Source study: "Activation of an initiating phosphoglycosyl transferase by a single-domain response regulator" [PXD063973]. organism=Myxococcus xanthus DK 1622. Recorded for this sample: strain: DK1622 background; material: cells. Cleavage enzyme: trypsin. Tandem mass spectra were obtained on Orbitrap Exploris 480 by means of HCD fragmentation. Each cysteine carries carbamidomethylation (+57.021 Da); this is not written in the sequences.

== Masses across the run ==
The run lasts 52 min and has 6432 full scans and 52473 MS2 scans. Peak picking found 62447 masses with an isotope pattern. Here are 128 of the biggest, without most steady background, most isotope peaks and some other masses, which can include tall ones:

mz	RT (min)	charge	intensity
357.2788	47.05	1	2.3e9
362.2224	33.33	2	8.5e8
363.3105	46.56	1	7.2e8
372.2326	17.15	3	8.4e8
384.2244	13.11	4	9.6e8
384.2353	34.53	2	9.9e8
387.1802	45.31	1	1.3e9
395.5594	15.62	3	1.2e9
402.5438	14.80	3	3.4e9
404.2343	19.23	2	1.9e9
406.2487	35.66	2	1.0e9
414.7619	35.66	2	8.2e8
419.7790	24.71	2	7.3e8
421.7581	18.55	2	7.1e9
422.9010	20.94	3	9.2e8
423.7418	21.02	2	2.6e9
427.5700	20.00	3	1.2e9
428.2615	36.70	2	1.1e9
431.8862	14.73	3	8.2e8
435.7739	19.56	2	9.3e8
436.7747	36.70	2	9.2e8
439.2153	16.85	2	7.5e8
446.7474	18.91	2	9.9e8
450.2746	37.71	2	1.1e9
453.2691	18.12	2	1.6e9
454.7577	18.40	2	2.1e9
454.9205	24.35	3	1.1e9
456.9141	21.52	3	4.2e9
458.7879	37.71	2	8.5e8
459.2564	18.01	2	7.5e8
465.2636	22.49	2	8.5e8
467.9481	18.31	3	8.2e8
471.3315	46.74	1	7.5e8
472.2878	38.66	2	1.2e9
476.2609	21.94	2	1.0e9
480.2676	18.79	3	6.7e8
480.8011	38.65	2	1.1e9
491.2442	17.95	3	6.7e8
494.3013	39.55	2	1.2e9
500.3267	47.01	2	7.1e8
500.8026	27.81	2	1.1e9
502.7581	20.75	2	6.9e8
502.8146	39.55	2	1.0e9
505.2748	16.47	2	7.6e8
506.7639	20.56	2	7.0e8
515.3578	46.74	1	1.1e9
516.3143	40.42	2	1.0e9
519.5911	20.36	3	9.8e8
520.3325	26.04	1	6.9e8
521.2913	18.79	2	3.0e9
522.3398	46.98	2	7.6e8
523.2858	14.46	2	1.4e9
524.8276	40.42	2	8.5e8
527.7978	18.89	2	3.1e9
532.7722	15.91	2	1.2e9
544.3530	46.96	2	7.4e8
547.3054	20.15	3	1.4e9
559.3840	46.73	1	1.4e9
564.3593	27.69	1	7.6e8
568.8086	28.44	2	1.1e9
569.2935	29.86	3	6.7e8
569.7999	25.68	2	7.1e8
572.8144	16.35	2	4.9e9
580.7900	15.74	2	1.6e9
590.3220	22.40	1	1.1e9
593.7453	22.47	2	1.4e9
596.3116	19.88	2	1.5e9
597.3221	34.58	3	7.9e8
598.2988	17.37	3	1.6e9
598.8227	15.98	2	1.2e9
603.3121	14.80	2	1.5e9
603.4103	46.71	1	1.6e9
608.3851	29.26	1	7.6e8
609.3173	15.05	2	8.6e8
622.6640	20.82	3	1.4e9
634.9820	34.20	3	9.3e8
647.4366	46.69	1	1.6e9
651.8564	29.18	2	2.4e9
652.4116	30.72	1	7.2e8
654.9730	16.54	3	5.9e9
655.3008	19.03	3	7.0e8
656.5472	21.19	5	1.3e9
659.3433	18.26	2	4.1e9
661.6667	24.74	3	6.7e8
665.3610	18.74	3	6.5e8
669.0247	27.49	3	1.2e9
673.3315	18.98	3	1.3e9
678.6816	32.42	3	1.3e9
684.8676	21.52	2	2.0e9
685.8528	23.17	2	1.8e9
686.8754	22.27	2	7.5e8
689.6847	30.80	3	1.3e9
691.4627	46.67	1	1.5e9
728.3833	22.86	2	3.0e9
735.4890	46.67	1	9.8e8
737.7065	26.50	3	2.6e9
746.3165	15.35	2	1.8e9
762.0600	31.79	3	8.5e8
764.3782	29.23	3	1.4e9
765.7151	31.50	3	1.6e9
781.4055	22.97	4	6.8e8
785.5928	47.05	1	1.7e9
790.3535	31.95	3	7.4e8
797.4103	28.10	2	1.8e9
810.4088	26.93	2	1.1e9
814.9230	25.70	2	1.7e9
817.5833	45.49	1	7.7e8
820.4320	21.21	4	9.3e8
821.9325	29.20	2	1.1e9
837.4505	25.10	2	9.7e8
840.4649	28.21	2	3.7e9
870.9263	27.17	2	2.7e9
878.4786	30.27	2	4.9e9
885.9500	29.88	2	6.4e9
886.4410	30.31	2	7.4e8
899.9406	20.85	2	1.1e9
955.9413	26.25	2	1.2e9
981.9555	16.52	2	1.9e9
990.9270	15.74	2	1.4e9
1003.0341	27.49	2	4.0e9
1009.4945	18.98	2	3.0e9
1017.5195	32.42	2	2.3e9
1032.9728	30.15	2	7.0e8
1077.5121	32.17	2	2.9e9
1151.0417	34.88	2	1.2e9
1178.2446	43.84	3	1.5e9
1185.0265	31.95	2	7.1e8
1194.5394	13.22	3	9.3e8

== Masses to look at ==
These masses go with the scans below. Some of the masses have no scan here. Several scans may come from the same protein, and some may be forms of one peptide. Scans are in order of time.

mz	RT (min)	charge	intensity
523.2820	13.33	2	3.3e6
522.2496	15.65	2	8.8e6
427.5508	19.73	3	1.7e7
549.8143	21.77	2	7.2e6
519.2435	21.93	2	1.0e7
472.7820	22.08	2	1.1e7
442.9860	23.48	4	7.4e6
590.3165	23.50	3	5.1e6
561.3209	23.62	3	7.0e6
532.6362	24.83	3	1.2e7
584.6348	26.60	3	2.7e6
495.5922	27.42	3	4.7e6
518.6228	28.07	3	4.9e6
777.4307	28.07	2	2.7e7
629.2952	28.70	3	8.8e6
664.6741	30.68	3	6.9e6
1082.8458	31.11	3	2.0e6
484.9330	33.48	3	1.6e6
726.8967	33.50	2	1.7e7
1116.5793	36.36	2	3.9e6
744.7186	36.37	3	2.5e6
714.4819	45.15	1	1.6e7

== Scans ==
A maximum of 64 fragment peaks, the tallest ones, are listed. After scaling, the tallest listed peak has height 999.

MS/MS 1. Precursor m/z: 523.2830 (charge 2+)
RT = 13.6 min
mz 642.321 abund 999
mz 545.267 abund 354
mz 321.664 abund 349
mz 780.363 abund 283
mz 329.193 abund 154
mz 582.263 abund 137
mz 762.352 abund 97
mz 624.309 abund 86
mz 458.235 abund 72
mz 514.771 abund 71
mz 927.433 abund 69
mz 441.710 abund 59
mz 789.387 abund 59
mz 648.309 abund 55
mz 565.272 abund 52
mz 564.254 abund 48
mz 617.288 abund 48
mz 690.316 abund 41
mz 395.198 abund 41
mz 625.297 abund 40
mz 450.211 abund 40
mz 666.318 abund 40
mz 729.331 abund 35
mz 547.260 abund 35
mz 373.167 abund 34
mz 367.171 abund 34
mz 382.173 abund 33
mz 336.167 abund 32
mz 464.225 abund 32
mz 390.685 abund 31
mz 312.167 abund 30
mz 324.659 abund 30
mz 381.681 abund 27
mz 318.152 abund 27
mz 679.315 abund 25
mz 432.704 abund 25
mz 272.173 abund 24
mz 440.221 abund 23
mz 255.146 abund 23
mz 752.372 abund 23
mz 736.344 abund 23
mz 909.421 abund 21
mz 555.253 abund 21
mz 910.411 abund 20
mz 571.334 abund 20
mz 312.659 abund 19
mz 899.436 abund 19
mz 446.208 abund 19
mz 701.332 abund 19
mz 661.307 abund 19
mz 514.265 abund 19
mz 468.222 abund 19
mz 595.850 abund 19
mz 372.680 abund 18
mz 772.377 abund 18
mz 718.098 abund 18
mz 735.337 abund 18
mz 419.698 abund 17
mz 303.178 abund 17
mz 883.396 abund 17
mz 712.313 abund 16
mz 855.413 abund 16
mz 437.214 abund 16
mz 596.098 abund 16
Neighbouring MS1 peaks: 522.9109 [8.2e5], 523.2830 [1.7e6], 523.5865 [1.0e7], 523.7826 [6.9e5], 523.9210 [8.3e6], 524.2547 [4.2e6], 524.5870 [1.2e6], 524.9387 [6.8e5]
Candidate: RGIAENMVR
Probability: 80%
Competing matches: -
From: Restriction/modification enzyme (MXAN_1808, Q1DBB9), if the peptide is right
Ions assigned: 255.146 b5-18(2+); 312.167 b6-18(2+); 312.659 b6-17(2+); 324.659 y5(2+); 514.771 prec-17(2+); 624.309 b6-17; 648.309 y5; 701.332 y6-18; 772.377 b7
Probably mixed in: TPHTGATNFPSEGPR, 3+, precursor 523.59. Ions: 272.173 y2; 329.193 y3; 336.167 b3; 437.214 b4; 458.235 y4; 545.267 y5; 565.272 b6; 642.321 y6; 666.318 b7; 780.363 b8; 789.387 y7; 927.433 b9

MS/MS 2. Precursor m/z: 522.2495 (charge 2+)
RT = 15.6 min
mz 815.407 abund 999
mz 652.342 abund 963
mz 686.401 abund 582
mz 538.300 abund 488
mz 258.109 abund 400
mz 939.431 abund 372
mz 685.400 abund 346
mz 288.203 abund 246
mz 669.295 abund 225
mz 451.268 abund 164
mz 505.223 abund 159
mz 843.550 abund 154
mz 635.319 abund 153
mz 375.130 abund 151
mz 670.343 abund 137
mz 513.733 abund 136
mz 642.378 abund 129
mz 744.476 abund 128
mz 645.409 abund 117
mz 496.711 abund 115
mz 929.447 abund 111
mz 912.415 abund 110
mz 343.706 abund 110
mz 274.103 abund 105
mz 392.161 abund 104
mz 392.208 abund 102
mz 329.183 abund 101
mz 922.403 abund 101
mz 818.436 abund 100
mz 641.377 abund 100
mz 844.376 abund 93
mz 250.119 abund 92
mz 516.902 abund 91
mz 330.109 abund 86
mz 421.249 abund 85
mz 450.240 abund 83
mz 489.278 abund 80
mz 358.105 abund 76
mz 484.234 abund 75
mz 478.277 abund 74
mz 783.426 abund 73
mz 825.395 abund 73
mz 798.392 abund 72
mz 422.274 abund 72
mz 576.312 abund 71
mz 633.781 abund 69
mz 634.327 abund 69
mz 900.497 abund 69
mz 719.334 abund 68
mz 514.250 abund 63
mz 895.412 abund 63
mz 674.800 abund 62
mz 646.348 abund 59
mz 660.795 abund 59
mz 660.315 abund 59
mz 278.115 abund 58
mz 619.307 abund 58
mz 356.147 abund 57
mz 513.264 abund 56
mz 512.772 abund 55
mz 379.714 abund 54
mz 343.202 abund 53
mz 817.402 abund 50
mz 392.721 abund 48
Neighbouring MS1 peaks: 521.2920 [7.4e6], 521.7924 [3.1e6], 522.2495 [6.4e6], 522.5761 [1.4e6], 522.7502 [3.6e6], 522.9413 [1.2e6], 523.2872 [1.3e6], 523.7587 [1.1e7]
Candidate: NNYNSYIR
Probability: 99%
Competing matches: -
From: Restriction/modification enzyme (MXAN_1808, Q1DBB9)
Ions assigned: 288.203 y2; 375.130 b3-17; 392.161 b3; 451.268 y3; 513.733 prec-17(2+); 538.300 y4; 634.327 y5-18; 635.319 y5-17; 652.342 y5; 815.407 y6; 929.447 y7

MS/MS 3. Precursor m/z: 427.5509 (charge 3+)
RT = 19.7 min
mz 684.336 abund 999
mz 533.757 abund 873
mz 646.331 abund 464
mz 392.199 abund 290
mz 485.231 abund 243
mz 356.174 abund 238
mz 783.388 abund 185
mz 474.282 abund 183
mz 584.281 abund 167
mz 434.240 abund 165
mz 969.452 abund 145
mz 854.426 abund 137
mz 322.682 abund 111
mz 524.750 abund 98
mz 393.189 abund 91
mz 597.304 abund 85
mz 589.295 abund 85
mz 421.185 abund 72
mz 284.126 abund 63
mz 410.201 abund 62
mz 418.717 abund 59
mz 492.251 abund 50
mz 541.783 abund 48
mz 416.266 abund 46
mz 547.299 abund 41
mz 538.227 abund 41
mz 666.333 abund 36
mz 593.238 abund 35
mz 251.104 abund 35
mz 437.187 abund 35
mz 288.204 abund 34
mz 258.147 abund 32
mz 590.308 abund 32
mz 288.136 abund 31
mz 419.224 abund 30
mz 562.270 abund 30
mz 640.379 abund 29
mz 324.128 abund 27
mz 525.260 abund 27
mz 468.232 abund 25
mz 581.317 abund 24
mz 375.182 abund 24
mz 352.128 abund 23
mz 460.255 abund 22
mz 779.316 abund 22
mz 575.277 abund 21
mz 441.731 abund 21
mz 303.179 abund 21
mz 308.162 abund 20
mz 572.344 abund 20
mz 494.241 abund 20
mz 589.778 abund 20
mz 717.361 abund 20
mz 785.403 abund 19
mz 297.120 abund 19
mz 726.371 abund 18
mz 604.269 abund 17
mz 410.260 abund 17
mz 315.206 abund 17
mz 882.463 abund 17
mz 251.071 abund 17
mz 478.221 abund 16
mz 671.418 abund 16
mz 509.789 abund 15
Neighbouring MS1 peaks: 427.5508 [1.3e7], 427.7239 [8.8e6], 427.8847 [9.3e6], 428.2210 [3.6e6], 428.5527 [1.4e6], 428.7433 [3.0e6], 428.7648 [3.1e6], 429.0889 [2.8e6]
Candidate: ITPDAHGDWLR
Probability: 99%
Competing matches: -
From: Restriction/modification enzyme (MXAN_1808, Q1DBB9)
Ions assigned: 284.126 PDA internal; 288.204 y2; 324.128 DAH internal; 356.174 y9(3+); 392.199 y6(2+); 421.185 PDAH internal; 474.282 y3; 485.231 y8(2+); 524.750 y9-18(2+); 533.757 y9(2+); 575.277 y10-18(2+); 584.281 y10(2+); 646.331 y5; 783.388 y6; 854.426 y7; 969.452 y8

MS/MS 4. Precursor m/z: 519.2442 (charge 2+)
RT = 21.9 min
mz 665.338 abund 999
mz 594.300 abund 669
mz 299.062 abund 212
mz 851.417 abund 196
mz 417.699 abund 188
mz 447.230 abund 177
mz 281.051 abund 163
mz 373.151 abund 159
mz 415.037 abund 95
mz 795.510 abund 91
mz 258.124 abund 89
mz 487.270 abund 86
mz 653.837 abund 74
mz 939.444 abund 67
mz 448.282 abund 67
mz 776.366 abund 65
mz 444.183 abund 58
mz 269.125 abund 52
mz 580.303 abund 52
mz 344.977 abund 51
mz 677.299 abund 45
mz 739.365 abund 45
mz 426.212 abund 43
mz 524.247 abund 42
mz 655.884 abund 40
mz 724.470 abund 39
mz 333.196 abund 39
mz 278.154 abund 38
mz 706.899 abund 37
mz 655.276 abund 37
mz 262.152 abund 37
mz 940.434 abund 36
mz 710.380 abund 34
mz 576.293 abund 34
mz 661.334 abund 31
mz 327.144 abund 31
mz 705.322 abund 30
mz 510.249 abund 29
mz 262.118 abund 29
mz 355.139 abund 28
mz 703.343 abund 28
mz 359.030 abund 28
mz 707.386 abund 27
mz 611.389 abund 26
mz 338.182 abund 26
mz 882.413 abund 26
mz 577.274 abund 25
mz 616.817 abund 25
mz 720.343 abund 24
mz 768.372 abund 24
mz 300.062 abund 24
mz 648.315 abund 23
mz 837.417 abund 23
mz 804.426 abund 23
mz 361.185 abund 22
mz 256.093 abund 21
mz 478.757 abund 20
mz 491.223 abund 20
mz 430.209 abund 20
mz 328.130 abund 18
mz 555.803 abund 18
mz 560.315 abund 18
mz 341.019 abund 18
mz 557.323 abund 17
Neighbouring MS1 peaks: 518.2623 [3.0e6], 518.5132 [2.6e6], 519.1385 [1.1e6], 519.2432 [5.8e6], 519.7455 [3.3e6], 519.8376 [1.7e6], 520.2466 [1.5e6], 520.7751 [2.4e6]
Candidate: DAWAFNASR
Probability: 99%
Competing matches: -
From: Restriction/modification enzyme (MXAN_1808, Q1DBB9)
Ions assigned: 258.124 AW internal; 262.118 FN internal; 262.152 y2; 355.139 b3-18; 373.151 b3; 417.699 y7-17(2+); 426.212 y7(2+); 430.209 y4-17; 447.230 y4; 576.293 y5-18; 577.274 y5-17; 594.300 y5; 648.315 y6-17; 665.338 y6; 851.417 y7

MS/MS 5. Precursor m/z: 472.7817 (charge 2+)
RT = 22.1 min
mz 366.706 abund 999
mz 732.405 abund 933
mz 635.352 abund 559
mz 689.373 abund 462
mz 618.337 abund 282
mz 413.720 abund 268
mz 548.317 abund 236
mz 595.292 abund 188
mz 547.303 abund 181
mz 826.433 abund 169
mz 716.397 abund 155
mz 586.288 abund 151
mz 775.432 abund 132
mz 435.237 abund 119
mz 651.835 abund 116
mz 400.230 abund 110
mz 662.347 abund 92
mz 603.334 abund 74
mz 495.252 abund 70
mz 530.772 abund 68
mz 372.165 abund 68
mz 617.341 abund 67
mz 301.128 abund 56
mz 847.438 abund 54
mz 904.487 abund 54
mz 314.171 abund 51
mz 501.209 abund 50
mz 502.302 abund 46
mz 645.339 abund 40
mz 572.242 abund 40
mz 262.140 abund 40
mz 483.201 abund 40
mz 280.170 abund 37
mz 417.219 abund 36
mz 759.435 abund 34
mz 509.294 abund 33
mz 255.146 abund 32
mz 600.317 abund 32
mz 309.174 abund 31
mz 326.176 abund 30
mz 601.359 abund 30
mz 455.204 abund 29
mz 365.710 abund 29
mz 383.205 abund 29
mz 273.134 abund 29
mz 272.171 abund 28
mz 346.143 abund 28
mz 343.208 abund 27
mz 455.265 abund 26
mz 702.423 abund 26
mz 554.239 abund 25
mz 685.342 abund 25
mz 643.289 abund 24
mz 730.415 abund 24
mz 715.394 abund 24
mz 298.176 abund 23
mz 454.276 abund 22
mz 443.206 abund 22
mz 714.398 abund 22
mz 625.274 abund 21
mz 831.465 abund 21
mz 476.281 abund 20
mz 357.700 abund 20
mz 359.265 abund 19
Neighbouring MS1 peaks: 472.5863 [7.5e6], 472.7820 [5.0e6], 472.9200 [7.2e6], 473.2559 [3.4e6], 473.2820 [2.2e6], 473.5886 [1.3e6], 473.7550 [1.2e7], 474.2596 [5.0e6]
Candidate: IVPSIYRP
Probability: 99%
Competing matches: -
From: Restriction/modification enzyme (MXAN_1808, Q1DBB9)
Ions assigned: 255.146 y2-17; 272.171 y2; 298.176 PSI internal; 309.174 y5-18(2+); 357.700 y6-18(2+); 366.706 y6(2+); 435.237 y3; 548.317 y4; 617.341 y5-18; 635.352 y5; 714.398 y6-18; 732.405 y6; 831.465 y7

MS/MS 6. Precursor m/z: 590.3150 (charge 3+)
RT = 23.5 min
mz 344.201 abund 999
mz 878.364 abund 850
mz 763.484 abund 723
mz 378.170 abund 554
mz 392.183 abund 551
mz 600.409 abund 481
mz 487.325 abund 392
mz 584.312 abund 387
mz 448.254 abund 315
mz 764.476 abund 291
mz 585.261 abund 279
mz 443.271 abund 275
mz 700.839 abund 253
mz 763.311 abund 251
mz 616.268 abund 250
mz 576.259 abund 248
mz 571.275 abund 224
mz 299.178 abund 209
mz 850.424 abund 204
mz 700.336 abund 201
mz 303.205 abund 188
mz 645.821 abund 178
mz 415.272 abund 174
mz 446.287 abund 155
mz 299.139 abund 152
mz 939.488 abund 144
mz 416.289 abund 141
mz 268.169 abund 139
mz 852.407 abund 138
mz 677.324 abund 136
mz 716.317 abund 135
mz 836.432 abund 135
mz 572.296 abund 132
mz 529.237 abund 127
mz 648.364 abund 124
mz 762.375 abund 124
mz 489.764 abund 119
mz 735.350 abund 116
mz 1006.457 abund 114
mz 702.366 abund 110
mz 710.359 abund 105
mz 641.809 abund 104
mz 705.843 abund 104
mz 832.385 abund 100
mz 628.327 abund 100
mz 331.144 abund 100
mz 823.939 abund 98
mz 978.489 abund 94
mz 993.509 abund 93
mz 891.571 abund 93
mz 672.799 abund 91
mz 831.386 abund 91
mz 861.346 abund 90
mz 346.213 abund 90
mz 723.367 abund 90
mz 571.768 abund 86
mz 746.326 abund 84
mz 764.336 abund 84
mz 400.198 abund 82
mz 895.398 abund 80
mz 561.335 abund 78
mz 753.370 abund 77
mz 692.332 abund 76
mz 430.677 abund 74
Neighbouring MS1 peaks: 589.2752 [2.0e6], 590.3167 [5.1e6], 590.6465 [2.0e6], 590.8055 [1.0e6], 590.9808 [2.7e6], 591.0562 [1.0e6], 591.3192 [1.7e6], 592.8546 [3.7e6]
Candidate: QRDESFDKYIALGVK
Probability: 99%
Competing matches: -
From: Restriction/modification enzyme (MXAN_1808, Q1DBB9)
Ions assigned: 303.205 y3; 400.198 b3; 416.289 y4; 430.677 b7-18(2+); 446.287 y8(2+); 487.325 y5; 529.237 b4; 576.259 b9-18(2+); 584.312 prec-18(3+); 585.261 b9(2+); 600.409 y6; 616.268 b5; 641.809 b10(2+); 677.324 b11(2+); 753.370 b13-18(2+); 762.375 b13(2+); 763.484 y7; 861.346 b7-17; 878.364 b7; 891.571 y8; 1006.457 b8

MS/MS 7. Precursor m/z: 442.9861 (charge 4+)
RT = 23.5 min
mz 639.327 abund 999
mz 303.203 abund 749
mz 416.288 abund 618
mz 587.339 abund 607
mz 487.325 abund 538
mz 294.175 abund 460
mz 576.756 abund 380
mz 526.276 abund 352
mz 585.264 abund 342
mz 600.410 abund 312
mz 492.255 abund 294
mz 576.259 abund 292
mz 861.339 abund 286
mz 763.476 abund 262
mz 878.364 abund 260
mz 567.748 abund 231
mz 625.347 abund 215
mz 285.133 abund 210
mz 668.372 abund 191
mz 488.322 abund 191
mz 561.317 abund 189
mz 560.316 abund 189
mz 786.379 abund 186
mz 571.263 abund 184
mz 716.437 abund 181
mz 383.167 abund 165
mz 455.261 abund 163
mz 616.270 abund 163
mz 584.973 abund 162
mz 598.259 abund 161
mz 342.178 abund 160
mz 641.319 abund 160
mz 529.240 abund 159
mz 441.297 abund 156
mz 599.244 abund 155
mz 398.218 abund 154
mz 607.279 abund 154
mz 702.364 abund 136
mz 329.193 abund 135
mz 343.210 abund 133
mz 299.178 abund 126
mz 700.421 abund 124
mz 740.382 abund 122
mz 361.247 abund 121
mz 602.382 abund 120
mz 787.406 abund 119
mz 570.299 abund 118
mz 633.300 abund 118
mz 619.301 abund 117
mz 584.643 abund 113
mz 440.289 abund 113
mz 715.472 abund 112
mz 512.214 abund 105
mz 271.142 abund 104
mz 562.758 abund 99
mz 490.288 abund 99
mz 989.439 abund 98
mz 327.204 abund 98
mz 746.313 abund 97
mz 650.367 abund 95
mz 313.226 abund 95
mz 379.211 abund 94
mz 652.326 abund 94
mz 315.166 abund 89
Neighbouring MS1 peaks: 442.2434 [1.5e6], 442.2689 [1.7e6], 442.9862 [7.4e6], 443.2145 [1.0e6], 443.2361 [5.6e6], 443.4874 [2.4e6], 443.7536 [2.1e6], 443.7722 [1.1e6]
Same neutral mass as scan 6, in a different charge state and at about the same time. The peaks in common include that scan's b5, b7, b9(2+), y3, y4, y5, y6 and y7.
Candidate: QRDESFDKYIALGVK
Probability: 99%
Competing matches: -
From: Restriction/modification enzyme (MXAN_1808, Q1DBB9)
Ions assigned: 303.203 y3; 383.167 b3-17; 416.288 y4; 487.325 y5; 512.214 b4-17; 529.240 b4; 576.259 b9-18(2+); 576.756 b9-17(2+); 585.264 b9(2+); 598.259 b5-18; 599.244 b5-17; 600.410 y6; 616.270 b5; 633.300 b10-17(2+); 746.313 b6-17; 763.476 y7; 861.339 b7-17; 878.364 b7; 989.439 b8-17

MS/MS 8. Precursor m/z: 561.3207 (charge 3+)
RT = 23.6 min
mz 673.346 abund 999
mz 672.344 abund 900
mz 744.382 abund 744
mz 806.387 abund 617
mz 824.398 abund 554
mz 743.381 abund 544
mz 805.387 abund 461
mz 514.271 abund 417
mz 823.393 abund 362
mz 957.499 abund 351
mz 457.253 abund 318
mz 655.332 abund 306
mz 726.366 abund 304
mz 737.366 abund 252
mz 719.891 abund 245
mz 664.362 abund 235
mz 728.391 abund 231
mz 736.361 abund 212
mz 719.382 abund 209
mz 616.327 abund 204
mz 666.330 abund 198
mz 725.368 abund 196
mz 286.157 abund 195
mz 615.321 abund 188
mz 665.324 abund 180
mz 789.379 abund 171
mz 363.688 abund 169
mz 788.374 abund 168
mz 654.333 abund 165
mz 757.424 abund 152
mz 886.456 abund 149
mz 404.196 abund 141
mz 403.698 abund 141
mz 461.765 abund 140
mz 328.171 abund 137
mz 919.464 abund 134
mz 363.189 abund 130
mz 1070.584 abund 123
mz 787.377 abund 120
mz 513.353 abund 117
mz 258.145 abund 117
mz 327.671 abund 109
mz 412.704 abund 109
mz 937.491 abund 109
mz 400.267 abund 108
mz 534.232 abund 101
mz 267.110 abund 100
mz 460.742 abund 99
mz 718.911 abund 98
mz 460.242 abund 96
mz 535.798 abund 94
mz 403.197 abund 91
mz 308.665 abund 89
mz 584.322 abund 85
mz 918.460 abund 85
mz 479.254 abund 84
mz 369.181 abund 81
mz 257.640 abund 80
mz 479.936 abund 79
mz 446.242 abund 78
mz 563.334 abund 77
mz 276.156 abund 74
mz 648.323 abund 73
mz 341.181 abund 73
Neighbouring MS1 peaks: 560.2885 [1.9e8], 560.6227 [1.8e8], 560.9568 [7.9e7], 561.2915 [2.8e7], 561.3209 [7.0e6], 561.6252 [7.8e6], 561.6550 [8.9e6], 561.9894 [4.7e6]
Candidate: LLQSGLIAEEDLPRK
Probability: 99%
Competing matches: -
From: Restriction/modification enzyme (MXAN_1808, Q1DBB9)
Ions assigned: 400.267 y3; 479.254 y8(2+); 513.353 y4; 535.798 y9(2+); 664.362 y12(2+); 719.382 y13-18(2+); 719.891 y13-17(2+); 728.391 y13(2+); 757.424 y6; 886.456 y7; 957.499 y8; 1070.584 y9
Probably mixed in: EHGLDLASIAGTGPQGR, 3+, precursor 560.29. Ions: 267.110 b2; 457.253 y4; 514.271 y5; 615.321 y6; 665.324 b6; 672.344 y7; 736.361 b7; 743.381 y8; 823.393 b8

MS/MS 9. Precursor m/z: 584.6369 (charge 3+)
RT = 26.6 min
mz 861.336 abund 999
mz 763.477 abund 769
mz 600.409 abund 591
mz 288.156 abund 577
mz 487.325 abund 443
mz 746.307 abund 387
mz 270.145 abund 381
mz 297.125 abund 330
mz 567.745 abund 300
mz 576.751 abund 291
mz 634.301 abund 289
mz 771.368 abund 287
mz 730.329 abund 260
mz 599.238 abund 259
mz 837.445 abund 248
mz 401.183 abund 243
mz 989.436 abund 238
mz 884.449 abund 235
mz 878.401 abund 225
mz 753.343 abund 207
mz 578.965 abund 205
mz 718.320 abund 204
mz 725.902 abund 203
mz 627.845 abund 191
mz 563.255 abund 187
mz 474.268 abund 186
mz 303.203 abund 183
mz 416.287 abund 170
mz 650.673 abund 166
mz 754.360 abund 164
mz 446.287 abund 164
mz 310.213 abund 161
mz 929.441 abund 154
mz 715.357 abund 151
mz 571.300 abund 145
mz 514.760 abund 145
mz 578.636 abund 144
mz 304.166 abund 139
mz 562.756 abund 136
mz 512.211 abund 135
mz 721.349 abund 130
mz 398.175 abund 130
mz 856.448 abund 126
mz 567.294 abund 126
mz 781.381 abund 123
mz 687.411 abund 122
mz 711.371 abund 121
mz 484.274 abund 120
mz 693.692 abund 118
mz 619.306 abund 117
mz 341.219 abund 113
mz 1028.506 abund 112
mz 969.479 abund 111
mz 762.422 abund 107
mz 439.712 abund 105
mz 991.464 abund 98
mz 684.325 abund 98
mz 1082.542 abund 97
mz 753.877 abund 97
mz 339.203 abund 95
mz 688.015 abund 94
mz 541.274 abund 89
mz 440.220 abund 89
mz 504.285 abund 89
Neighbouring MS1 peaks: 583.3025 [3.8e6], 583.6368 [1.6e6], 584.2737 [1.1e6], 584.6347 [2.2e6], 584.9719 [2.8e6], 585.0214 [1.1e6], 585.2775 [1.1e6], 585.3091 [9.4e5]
Compared with scan 7, this peptide measures about 17.03 Da lighter. Recurring here: that scan's y3, y4, y5, y6 and y7. Moved by the same mass, divided by the ion's charge: scan 7's b4 to 512.211, b5 to 599.238, b7 to 861.336, b9(2+) to 576.751.
Candidate: (-17.03)-QRDESFDKYIALGVK
Probability: 99%
Competing matches: -
From: Restriction/modification enzyme (MXAN_1808, Q1DBB9)
Ions assigned: 303.203 y3; 341.219 ALGV internal; 416.287 y4; 446.287 y8(2+); 487.325 y5; 512.211 b4; 567.745 b9-18(2+); 576.751 b9(2+); 578.636 prec-18(3+); 578.965 prec-17(3+); 599.238 b5; 600.409 y6; 718.320 a6; 746.307 b6; 763.477 y7; 861.336 b7; 989.436 b8

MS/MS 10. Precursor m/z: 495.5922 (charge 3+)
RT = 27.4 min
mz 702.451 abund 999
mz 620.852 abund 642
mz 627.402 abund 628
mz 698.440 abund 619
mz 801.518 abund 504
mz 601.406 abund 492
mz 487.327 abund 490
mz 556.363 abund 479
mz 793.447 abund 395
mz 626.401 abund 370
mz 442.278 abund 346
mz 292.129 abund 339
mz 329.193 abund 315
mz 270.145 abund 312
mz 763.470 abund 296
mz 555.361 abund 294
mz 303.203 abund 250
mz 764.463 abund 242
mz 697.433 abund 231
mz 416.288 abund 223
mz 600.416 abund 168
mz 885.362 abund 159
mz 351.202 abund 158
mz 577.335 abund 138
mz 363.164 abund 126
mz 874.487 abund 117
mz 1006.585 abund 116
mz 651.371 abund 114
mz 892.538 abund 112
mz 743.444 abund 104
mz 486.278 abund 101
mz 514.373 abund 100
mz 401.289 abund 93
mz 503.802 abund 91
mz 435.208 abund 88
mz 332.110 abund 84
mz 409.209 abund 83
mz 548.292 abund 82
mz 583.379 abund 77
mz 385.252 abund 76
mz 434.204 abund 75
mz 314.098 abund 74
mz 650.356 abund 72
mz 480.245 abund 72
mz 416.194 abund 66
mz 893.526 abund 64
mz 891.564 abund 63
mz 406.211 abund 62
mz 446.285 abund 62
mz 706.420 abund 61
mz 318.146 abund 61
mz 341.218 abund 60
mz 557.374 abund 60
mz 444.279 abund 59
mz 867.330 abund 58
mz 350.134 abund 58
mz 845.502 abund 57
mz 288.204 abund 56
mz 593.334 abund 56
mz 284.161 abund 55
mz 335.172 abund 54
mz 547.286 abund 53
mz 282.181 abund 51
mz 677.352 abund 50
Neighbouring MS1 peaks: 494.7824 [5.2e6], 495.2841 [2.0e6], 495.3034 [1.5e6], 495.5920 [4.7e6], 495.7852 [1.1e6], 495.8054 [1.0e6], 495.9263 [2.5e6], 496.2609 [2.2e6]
Against scan 7, the neutral mass is about 284.16 Da lighter. Recurring here: that scan's y3, y4, y5, y6 and y7. Shifted by that mass: scan 7's b5 to 332.110 (b3 here).
Candidate: DESFDKYIALGVK
Probability: 99%
Competing matches: -
From: Restriction/modification enzyme (MXAN_1808, Q1DBB9)
Ions assigned: 303.203 y3; 314.098 b3-18; 332.110 b3; 341.218 ALGV internal; 350.134 SFD internal; 416.288 y4; 446.285 y8(2+); 487.327 y5; 503.802 y9(2+); 577.335 y10(2+); 583.379 y6-17; 600.416 y6; 620.852 y11(2+); 763.470 y7; 885.362 b7; 891.564 y8; 1006.585 y9

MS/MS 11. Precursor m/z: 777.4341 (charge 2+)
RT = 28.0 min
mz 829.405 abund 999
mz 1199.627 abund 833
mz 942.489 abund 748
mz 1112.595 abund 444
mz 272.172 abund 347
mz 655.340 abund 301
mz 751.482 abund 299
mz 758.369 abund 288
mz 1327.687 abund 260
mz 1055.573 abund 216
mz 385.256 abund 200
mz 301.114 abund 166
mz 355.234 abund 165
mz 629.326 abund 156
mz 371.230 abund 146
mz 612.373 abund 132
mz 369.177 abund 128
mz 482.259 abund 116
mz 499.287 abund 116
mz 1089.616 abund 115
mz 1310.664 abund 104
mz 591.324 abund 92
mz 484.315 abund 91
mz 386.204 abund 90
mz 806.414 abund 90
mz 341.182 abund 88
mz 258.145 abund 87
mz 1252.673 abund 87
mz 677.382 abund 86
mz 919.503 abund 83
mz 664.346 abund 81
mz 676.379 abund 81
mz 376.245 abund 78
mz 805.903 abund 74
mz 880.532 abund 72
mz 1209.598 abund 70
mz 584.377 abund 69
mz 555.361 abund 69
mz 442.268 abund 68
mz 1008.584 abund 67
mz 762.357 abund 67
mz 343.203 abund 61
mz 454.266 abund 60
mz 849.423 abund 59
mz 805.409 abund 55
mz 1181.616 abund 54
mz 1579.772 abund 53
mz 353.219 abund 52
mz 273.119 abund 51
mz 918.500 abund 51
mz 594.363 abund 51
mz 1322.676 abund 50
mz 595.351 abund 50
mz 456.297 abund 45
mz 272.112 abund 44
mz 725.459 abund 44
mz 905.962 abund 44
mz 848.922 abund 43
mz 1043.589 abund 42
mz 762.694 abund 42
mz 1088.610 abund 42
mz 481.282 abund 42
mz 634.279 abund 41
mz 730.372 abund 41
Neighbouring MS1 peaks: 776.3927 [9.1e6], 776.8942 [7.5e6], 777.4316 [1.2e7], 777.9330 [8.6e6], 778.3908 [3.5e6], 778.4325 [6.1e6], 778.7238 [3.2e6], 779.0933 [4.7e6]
Relative to scan 8, this peptide measures about 128.09 Da lighter. Moved by the same mass: that scan's y4 to 385.256 (y3 here), y6 to 629.326 (y5 here), y7 to 758.369 (y6 here), y8 to 829.405 (y7 here), y9 to 942.489 (y8 here).
Candidate: LLQSGLIAEEDLPR
Probability: 99%
Competing matches: -
From: Restriction/modification enzyme (MXAN_1808, Q1DBB9)
Ions assigned: 258.145 SGL internal; 272.172 y2; 273.119 QSG internal; 355.234 b3; 371.230 SGLI internal; 385.256 y3; 386.204 LQSG internal; 442.268 b4; 481.282 b5-18; 482.259 b5-17; 499.287 b5; 584.377 a6; 594.363 b6-18; 595.351 b6-17; 612.373 b6; 629.326 y5; 655.340 y12-18(2+); 664.346 y12(2+); 725.459 b7; 758.369 y6; 829.405 y7; 942.489 y8; 1055.573 y9; 1112.595 y10; 1181.616 y11-18; 1199.627 y11; 1310.664 y12-17; 1327.687 y12

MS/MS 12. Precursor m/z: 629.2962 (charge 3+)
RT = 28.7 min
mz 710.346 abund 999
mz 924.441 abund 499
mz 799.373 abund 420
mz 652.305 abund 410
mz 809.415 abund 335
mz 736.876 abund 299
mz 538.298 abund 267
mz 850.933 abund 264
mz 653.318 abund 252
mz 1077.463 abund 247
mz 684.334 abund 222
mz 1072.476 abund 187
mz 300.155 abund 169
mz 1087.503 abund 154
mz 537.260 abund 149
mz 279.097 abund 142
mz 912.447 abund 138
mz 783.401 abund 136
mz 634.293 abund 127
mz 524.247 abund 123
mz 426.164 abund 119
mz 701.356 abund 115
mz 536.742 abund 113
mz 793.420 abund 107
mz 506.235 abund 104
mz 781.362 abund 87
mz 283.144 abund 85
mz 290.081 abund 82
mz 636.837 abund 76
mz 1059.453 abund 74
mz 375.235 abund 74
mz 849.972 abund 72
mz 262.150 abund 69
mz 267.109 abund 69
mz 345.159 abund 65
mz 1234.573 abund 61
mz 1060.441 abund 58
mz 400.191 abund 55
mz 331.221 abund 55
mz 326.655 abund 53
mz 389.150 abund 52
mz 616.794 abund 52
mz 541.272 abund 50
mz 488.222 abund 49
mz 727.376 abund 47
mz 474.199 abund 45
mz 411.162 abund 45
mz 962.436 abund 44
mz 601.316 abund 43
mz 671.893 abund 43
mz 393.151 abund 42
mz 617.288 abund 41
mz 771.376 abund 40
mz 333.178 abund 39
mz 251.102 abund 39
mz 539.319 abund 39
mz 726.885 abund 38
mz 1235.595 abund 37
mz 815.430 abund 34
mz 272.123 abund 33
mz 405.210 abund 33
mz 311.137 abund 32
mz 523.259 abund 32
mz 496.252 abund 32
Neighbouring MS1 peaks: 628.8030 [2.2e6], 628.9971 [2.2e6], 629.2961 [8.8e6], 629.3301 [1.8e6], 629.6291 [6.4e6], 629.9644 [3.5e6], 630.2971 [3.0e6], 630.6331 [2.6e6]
Candidate: EHGSIQFYDVGDYLSR
Probability: 99%
Competing matches: -
From: Restriction/modification enzyme (MXAN_1808, Q1DBB9)
Ions assigned: 251.102 YD-28 internal; 262.150 y2; 267.109 b2; 272.123 DVG internal; 279.097 YD internal; 283.144 FY-28 internal; 311.137 FY internal; 326.655 b6(2+); 375.235 y3; 393.151 b4-18; 400.191 b7(2+); 405.210 y7(2+); 411.162 b4; 426.164 FYD internal; 496.252 a5; 506.235 b5-18; 524.247 b5; 538.298 y4; 634.293 b6-18; 652.305 b6; 710.346 y6; 771.376 a7; 781.362 b7-18; 799.373 b7; 809.415 y7; 924.441 y8; 962.436 b8; 1059.453 b9-18; 1060.441 b9-17; 1077.463 b9; 1087.503 y9; 1234.573 y10

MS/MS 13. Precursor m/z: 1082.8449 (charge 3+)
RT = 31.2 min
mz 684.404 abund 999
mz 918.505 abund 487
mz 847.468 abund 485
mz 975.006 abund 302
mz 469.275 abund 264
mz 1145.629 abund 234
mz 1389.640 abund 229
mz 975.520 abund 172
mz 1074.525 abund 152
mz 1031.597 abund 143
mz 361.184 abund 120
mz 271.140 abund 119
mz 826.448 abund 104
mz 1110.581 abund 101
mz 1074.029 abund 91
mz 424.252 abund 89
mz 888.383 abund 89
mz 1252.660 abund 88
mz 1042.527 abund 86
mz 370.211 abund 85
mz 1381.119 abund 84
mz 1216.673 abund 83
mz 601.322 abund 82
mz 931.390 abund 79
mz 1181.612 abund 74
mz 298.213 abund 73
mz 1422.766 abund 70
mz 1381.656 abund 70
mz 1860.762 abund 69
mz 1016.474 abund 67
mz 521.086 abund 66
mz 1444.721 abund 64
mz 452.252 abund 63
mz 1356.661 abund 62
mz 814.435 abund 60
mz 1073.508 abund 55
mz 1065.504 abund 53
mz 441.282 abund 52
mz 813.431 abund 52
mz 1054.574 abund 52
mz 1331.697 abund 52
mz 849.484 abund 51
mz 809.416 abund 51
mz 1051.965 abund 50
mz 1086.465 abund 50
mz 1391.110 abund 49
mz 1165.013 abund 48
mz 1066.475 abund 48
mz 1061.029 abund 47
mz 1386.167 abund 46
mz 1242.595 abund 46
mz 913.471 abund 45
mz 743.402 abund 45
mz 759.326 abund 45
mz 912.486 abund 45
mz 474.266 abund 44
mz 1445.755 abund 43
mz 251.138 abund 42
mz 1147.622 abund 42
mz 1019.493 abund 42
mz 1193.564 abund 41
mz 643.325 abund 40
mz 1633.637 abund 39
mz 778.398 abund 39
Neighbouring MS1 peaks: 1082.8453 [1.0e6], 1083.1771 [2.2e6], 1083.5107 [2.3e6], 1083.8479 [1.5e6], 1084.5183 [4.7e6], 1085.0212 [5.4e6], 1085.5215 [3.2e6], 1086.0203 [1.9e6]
Candidate: VVVGNPPYSEGQESENDNN(+0.98)ANLAYPLLDAR
Probability: 90%
Competing matches: VVVGNPPYSEGQESENDN(+0.98)NANLAYPLLDAR 5%
From: Restriction/modification enzyme (MXAN_1808, Q1DBB9)
Ions assigned (first sequence): 271.140 VGN internal; 298.213 b3; 361.184 y3; 370.211 VVGN internal; 441.282 a5; 452.252 b5-17; 469.275 b5; 474.266 y4; 684.404 y6; 809.416 b8-17; 826.448 b8; 847.468 y7; 913.471 b9; 918.505 y8; 1031.597 y9; 1042.527 b10; 1065.504 y19-18(2+); 1145.629 y10; 1216.673 y11; 1331.697 y12; 1356.661 b13; 1381.119 y25-17(2+); 1389.640 y25(2+); 1445.755 y13

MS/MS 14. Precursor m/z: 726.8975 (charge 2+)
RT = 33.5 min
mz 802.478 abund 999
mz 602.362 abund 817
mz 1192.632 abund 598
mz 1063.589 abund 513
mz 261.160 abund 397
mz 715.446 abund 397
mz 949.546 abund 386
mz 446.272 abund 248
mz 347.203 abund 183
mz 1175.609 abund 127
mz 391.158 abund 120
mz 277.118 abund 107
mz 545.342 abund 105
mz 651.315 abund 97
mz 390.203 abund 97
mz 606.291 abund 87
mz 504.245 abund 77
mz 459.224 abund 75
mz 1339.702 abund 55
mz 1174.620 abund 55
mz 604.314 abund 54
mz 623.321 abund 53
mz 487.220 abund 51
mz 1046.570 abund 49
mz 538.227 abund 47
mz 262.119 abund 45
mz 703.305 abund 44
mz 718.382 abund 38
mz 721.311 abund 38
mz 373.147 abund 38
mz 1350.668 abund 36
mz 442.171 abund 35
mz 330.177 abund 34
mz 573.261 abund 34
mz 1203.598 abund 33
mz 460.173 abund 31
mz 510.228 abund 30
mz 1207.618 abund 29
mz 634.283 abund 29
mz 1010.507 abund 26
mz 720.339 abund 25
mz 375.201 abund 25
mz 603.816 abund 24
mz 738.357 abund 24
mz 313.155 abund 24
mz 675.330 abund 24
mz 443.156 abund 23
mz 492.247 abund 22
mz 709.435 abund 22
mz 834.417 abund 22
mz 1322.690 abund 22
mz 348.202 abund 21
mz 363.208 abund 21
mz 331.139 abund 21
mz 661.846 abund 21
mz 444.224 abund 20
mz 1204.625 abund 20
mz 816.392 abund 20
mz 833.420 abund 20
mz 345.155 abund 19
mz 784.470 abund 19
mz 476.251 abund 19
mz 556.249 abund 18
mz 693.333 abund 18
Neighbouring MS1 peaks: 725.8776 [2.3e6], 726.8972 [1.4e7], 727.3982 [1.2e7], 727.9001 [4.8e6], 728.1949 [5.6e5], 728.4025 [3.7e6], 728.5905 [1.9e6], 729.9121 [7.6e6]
Candidate: LFENFSLGVVTAR
Probability: 99%
Competing matches: -
From: Restriction/modification enzyme (MXAN_1808, Q1DBB9)
Ions assigned: 261.160 b2; 262.119 NF internal; 277.118 FE internal; 330.177 y3-17; 347.203 y3; 390.203 b3; 391.158 FEN internal; 446.272 y4; 476.251 a4; 487.220 b4-17; 504.245 b4; 538.227 FENF internal; 545.342 y5; 602.362 y6; 623.321 a5; 634.283 b5-17; 651.315 b5; 661.846 y12-17(2+); 715.446 y7; 718.382 prec-17(2+); 720.339 b6-18; 784.470 y8-18; 802.478 y8; 833.420 b7-18; 949.546 y9; 1046.570 y10-17; 1063.589 y10; 1174.620 y11-18; 1175.609 y11-17; 1192.632 y11; 1339.702 y12

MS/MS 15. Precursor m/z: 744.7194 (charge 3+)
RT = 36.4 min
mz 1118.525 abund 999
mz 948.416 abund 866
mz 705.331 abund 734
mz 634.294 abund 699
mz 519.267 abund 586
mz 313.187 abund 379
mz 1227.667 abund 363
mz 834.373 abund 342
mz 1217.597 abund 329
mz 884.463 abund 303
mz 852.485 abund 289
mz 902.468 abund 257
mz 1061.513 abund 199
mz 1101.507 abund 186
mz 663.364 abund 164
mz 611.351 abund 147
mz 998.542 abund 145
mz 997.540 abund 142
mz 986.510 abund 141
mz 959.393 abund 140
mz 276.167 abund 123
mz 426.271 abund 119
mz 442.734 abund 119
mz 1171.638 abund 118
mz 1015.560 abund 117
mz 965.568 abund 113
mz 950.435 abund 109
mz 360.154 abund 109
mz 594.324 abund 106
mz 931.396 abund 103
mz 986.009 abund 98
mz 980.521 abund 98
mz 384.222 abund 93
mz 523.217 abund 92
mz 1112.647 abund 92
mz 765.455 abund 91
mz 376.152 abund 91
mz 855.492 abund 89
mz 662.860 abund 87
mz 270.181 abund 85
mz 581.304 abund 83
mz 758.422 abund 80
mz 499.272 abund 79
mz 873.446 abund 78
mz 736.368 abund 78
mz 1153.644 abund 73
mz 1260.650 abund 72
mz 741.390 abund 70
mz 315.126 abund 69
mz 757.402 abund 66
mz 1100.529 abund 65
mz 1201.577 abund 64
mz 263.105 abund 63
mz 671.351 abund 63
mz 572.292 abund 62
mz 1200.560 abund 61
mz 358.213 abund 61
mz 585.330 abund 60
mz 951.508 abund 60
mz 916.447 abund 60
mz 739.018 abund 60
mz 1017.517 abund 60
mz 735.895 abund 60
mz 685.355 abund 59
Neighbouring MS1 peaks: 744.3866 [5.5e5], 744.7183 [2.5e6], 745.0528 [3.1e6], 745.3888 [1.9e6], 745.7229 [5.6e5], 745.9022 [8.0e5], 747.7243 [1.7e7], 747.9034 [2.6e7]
Candidate: LQAIANFGSIVGINEAN(+0.98)GWTR
Probability: 99%
Competing matches: -
From: Restriction/modification enzyme (MXAN_1808, Q1DBB9)
Ions assigned: 270.181 IVG internal; 276.167 y2; 313.187 b3; 384.222 QAIA internal; 426.271 b4; 519.267 y4; 594.324 b6-17; 611.351 b6; 634.294 y5; 705.331 y6; 741.390 b7-17; 758.422 b7; 834.373 y7; 884.463 b9-18; 902.468 b9; 931.396 y8-17; 948.416 y8; 997.540 b10-18; 998.542 b10-18 13C; 1015.560 b10; 1118.525 y10; 1153.644 b12-18; 1171.638 b12; 1200.560 y11-17; 1217.597 y11

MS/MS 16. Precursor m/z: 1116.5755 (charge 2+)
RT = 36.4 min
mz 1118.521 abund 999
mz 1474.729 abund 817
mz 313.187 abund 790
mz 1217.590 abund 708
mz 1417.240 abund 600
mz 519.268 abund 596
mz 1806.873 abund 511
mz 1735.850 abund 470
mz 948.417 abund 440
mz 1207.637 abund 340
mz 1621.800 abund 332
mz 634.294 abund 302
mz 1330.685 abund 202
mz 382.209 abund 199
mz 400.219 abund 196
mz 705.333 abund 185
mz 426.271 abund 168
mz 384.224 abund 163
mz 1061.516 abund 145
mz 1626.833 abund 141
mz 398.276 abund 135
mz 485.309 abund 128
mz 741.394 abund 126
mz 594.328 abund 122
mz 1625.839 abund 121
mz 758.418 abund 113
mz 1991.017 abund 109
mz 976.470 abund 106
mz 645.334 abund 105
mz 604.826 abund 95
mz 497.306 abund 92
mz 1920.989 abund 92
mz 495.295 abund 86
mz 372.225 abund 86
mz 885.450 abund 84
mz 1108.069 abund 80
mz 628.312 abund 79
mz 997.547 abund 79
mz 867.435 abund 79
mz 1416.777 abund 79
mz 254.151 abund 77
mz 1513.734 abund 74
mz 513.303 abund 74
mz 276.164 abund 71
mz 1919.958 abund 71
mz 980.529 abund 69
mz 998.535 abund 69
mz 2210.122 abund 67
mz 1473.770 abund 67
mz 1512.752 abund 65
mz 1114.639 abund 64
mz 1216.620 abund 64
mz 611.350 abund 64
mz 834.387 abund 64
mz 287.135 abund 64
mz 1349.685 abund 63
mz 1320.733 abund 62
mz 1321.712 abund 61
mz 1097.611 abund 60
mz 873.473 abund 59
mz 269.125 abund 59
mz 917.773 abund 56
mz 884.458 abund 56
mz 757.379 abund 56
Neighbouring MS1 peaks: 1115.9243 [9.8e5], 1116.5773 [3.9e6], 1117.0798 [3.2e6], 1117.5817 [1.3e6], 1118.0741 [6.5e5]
Same neutral mass as scan 15, at another charge and at about the same time. Recurring here: scan 15's b7, y2, y4, y5, y6, y8, y10 and y11.
Candidate: LQAIANFGSIVGINEAN(+0.98)GWTR
Probability: 99%
Competing matches: -
From: Restriction/modification enzyme (MXAN_1808, Q1DBB9)
Ions assigned: 276.164 y2; 313.187 b3; 384.224 QAIA internal; 398.276 a4; 426.271 b4; 497.306 b5; 519.268 y4; 594.328 b6-17; 611.350 b6; 634.294 y5; 705.333 y6; 741.394 b7-17; 758.418 b7; 884.458 b9-18; 885.450 b9-17; 948.417 y8; 997.547 b10-18; 998.535 b10-17; 1097.611 b11-17; 1108.069 prec-17(2+); 1114.639 b11; 1118.521 y10; 1217.590 y11; 1330.685 y12; 1474.729 y14; 1621.800 y15; 1735.850 y16; 1806.873 y17; 1919.958 y18; 1991.017 y19

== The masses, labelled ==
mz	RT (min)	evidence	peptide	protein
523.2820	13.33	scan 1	RGIAENMVR (uncertain)	Restriction/modification enzyme (Q1DBB9), if the peptide is right
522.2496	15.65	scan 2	NNYNSYIR	Restriction/modification enzyme (Q1DBB9)
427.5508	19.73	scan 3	ITPDAHGDWLR	Restriction/modification enzyme (Q1DBB9)
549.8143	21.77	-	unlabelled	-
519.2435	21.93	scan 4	DAWAFNASR	Restriction/modification enzyme (Q1DBB9)
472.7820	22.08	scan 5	IVPSIYRP	Restriction/modification enzyme (Q1DBB9)
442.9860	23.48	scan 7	QRDESFDKYIALGVK	Restriction/modification enzyme (Q1DBB9)
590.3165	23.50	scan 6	QRDESFDKYIALGVK	Restriction/modification enzyme (Q1DBB9)
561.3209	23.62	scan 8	LLQSGLIAEEDLPRK	Restriction/modification enzyme (Q1DBB9)
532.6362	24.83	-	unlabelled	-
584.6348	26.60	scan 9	(-17.03)-QRDESFDKYIALGVK	Restriction/modification enzyme (Q1DBB9)
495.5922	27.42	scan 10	DESFDKYIALGVK	Restriction/modification enzyme (Q1DBB9)
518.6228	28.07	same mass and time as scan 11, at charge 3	LLQSGLIAEEDLPR	Restriction/modification enzyme (Q1DBB9)
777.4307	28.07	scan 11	LLQSGLIAEEDLPR	Restriction/modification enzyme (Q1DBB9)
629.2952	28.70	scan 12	EHGSIQFYDVGDYLSR	Restriction/modification enzyme (Q1DBB9)
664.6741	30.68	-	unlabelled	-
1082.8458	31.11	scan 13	VVVGNPPYSEGQESENDNN(+0.98)ANLAYPLLDAR (site uncertain)	Restriction/modification enzyme (Q1DBB9)
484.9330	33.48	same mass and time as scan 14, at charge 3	LFENFSLGVVTAR	Restriction/modification enzyme (Q1DBB9)
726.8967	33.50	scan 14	LFENFSLGVVTAR	Restriction/modification enzyme (Q1DBB9)
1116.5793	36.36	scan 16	LQAIANFGSIVGINEAN(+0.98)GWTR	Restriction/modification enzyme (Q1DBB9)
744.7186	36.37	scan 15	LQAIANFGSIVGINEAN(+0.98)GWTR	Restriction/modification enzyme (Q1DBB9)
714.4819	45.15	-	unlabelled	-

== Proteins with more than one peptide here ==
- Scans 2, 3, 4, 5, 6, 7, 8, 9, 10, 11, 12, 13, 14, 15 and 16: 12 peptides of Restriction/modification enzyme (MXAN_1808, Q1DBB9). These scans cover residues 936-950, 1026-1055, 1071-1078, 1166-1181, 1185-1231, 1240-1261 and 1332-1339 of its 1656 residues. Scan 1 may belong here too.